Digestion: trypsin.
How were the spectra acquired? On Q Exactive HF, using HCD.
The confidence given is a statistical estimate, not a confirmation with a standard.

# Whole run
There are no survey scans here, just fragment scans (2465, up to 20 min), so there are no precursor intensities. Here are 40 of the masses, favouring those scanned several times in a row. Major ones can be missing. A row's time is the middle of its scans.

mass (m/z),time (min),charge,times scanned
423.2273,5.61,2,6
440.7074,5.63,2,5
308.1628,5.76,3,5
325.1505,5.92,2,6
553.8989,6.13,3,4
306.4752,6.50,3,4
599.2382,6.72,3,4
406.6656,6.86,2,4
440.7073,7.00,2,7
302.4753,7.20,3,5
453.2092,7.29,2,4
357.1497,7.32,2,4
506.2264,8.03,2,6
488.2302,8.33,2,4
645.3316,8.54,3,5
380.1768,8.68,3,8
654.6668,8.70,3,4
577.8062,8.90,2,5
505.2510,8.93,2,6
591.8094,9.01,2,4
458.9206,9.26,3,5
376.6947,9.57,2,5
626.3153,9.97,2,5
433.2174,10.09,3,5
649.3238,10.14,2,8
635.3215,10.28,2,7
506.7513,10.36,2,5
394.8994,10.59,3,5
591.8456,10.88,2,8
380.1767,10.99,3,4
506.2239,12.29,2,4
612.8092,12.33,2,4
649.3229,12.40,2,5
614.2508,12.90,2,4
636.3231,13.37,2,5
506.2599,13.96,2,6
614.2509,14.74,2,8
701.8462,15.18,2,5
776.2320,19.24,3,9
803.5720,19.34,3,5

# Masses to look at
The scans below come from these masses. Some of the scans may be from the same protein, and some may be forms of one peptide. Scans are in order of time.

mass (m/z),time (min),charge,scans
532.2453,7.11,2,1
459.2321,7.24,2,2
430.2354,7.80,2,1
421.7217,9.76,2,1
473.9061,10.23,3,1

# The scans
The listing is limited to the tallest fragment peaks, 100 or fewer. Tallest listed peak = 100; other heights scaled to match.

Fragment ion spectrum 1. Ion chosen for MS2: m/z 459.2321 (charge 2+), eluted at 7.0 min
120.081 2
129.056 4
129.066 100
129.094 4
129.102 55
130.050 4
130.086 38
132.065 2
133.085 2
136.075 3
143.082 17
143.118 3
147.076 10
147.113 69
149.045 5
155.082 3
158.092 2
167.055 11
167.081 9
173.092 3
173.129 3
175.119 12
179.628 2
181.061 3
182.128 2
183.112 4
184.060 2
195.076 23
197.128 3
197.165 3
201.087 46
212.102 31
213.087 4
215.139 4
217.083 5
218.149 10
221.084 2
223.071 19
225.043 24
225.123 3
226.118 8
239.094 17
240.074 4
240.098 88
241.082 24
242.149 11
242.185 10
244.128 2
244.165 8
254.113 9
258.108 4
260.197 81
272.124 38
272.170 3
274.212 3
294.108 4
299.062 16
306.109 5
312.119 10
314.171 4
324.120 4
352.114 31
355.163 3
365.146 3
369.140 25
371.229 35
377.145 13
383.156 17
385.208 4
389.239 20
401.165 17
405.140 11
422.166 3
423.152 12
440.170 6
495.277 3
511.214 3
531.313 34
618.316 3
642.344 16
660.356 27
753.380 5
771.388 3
Putative IDs: {"EQEAAELK": "99%"}
Fragment matches: y1-18 = 129.102; y1-17 = 130.086; y1 = 147.113; b2-18 = 240.098; b2-17 = 241.082; y2-18 = 242.185; internal EAA-18 = 254.113; b2 = 258.108; y2 = 260.197; internal EAA = 272.124; internal AEL = 314.171; b3-18 = 369.140; y3-18 = 371.229; internal AAEL = 385.208; y3 = 389.239; internal EAAE = 401.165; b5-18 = 511.214; y5 = 531.313; y6-18 = 642.344; y6 = 660.356; y7-17 = 771.388

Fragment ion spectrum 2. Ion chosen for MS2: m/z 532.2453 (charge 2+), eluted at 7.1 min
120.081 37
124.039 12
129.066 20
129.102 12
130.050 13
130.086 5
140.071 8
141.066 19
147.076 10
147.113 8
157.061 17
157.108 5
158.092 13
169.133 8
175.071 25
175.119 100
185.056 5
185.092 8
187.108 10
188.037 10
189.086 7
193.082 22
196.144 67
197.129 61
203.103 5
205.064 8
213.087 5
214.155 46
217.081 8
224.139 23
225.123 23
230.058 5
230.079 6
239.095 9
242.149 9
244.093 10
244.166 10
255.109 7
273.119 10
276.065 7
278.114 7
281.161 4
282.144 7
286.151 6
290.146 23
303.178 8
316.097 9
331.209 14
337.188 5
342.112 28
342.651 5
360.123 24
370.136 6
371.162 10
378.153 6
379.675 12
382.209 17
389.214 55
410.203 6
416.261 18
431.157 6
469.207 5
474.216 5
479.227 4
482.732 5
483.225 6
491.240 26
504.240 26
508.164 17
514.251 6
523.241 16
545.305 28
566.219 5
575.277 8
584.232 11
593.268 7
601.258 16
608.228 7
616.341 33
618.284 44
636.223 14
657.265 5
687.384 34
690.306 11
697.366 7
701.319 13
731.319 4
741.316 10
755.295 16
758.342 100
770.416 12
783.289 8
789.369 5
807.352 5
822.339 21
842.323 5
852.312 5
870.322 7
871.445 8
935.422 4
Putative IDs: {"QLGM[Oxidation]NDVDR": "99%"}
Fragment matches: y1-18 = 157.108; y1-17 = 158.092; y1 = 175.119; a2 = 214.155; b2-18 = 224.139; b2-17 = 225.123; b2 = 242.149; y2-17 = 273.119; b3-18 = 281.161; b3-17 = 282.144; y2 = 290.146; b4-64 = 382.209; y3 = 389.214; y4 = 504.240; precursor-18^2 = 523.241; y5-17 = 601.258; y5 = 618.284; b6-18 = 657.265; y6-64 = 701.319; y7-64 = 758.342; y7 = 822.339; y8 = 935.422

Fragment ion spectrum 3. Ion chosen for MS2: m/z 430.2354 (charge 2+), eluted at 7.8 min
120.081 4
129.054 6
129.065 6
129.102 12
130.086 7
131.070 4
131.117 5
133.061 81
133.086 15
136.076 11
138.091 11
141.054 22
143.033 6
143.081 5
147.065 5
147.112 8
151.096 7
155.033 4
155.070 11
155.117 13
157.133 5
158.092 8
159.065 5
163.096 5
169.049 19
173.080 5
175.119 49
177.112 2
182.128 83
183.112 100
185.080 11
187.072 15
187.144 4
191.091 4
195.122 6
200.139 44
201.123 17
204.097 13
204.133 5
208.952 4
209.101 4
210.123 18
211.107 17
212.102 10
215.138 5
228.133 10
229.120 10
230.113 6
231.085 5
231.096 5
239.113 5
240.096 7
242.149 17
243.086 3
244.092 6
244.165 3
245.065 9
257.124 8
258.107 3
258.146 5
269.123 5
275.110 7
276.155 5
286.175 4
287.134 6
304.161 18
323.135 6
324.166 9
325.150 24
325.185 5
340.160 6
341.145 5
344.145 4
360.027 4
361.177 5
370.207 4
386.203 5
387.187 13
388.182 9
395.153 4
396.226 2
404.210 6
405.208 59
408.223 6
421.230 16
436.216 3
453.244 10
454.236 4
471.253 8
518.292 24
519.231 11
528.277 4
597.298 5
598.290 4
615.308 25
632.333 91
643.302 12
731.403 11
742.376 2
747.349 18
Putative IDs: {"QVNLTER": "99%"}
Fragment matches: y1-17 = 158.092; y1 = 175.119; a2 = 200.139; b2-18 = 210.123; b2-17 = 211.107; b2 = 228.133; y2-17 = 287.134; y2 = 304.161; b3-18 = 324.166; b3-17 = 325.150; y3-17 = 388.182; y3 = 405.208; precursor-18^2 = 421.230; y4 = 518.292; y5-17 = 615.308; y5 = 632.333; y6 = 731.403

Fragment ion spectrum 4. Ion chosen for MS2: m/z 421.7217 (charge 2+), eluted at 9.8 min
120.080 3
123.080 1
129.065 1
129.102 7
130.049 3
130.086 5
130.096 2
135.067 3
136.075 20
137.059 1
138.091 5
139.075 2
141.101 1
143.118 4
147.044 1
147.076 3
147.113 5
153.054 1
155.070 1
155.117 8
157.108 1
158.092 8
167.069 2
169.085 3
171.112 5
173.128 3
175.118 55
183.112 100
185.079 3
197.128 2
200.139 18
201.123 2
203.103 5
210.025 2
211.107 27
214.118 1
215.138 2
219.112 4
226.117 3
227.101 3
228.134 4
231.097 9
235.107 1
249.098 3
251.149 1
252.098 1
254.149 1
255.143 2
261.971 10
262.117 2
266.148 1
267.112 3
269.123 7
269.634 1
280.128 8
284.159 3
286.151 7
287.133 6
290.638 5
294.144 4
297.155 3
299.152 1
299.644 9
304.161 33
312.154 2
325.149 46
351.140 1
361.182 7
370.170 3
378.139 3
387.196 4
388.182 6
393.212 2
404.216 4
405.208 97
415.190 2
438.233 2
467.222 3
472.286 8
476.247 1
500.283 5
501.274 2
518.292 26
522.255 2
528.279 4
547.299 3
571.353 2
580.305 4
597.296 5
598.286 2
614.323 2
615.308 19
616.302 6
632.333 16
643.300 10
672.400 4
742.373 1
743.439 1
Compared with scan 3, this peptide measures about 17.03 Da lighter. The peaks in common include scan 3's y1, y2, y3, y4 and y5. Shifted by that mass: that scan's b2 to 211.107.
Putative IDs: {"[Gln->pyro-Glu]-QVNLTER": "98%"}
Fragment matches: y1-18 = 157.108; y1-17 = 158.092; y1 = 175.118; a2 = 183.112; internal LT-18 = 197.128; internal NL-28 = 200.139; internal TE-28 = 203.103; b2 = 211.107; internal VN = 214.118; internal LT = 215.138; internal NL = 228.134; internal TE = 231.097; y2-18 = 286.151; y2-17 = 287.133; a3 = 297.155; y2 = 304.161; b3 = 325.149; y3-18 = 387.196; y3-17 = 388.182; y3 = 405.208; b4 = 438.233; y4-18 = 500.283; y4 = 518.292; b5-17 = 522.255; y5-18 = 614.323; y5-17 = 615.308; y5 = 632.333

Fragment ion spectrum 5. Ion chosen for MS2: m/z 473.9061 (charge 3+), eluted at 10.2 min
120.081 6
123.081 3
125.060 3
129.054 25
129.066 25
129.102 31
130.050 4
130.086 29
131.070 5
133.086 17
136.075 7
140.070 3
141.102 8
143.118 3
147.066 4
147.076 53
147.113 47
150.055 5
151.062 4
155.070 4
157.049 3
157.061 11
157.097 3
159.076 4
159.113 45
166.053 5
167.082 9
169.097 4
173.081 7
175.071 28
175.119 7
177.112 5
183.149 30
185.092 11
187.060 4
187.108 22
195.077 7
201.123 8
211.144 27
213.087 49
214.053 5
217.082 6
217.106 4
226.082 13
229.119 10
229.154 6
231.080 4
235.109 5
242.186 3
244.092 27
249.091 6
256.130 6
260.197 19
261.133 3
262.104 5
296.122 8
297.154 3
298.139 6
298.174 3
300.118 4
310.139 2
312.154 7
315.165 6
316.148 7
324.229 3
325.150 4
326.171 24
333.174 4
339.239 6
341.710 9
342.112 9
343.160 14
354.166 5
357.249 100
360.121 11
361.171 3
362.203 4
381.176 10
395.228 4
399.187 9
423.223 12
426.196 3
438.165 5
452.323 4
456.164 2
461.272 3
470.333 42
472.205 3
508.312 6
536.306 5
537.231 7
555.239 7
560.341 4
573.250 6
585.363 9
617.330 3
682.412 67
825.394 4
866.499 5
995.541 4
Putative IDs: {"SSSVETM[Oxidation]PDLPLK": "99%"}
Fragment matches: y1-18 = 129.102; y1-17 = 130.086; a2 = 147.076; y1 = 147.113; b2-18 = 157.061; internal SV-28 = 159.113; internal SV-18 = 169.097; b2 = 175.071; internal LP-28 = 183.149; internal PD-28 = 185.092; internal SV = 187.108; internal VE-28 = 201.123; internal LP = 211.144; internal PD = 213.087; internal VE = 229.119; internal TM[Oxidation]-18 = 231.080; y2-18 = 242.186; b3-18 = 244.092; internal TM[Oxidation] = 249.091; y2 = 260.197; b3 = 262.104; internal SVE-18 = 298.139; internal SVE = 316.148; internal LPL = 324.229; internal PDL = 326.171; a4 = 333.174; y3-18 = 339.239; y6^2 = 341.710; b4-18 = 343.160; y3 = 357.249; internal M[Oxidation]PD = 360.121; b4 = 361.171; internal PDLP = 423.223; y4-18 = 452.323; y4 = 470.333; b5-18 = 472.205; internal PDLPL = 536.306; b6-18 = 573.250; y5 = 585.363; y6 = 682.412; y8-64 = 866.499; y9-64 = 995.541

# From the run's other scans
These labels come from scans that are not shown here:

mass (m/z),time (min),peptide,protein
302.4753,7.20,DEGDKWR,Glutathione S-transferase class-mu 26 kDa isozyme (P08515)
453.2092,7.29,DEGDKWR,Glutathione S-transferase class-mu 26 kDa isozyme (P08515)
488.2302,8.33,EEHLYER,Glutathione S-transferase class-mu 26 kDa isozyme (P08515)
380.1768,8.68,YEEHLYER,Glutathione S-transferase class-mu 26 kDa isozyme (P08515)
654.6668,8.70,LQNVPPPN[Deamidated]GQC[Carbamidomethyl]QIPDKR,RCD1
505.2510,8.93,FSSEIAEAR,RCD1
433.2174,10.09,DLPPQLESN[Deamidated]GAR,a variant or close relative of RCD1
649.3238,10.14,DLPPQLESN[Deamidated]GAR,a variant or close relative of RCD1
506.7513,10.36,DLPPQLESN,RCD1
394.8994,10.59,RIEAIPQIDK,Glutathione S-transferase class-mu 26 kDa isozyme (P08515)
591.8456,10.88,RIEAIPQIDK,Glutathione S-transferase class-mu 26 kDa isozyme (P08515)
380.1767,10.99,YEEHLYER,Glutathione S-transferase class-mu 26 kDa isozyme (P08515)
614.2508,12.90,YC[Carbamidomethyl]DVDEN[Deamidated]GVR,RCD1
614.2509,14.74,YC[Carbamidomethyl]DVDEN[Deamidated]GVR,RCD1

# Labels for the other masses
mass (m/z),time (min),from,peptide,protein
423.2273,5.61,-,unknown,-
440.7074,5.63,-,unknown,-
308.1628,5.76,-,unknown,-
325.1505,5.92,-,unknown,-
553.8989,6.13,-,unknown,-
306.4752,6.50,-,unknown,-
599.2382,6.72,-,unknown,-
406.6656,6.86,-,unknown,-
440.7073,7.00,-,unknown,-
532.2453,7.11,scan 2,QLGM[Oxidation]NDVDR,-
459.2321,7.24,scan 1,EQEAAELK,-
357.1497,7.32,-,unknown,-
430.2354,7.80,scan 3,QVNLTER,-
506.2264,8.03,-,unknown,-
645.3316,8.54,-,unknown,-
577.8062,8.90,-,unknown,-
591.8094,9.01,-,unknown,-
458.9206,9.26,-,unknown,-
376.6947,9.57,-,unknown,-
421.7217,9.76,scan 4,[Gln->pyro-Glu]-QVNLTER,-
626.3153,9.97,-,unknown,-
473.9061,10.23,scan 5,SSSVETM[Oxidation]PDLPLK,-
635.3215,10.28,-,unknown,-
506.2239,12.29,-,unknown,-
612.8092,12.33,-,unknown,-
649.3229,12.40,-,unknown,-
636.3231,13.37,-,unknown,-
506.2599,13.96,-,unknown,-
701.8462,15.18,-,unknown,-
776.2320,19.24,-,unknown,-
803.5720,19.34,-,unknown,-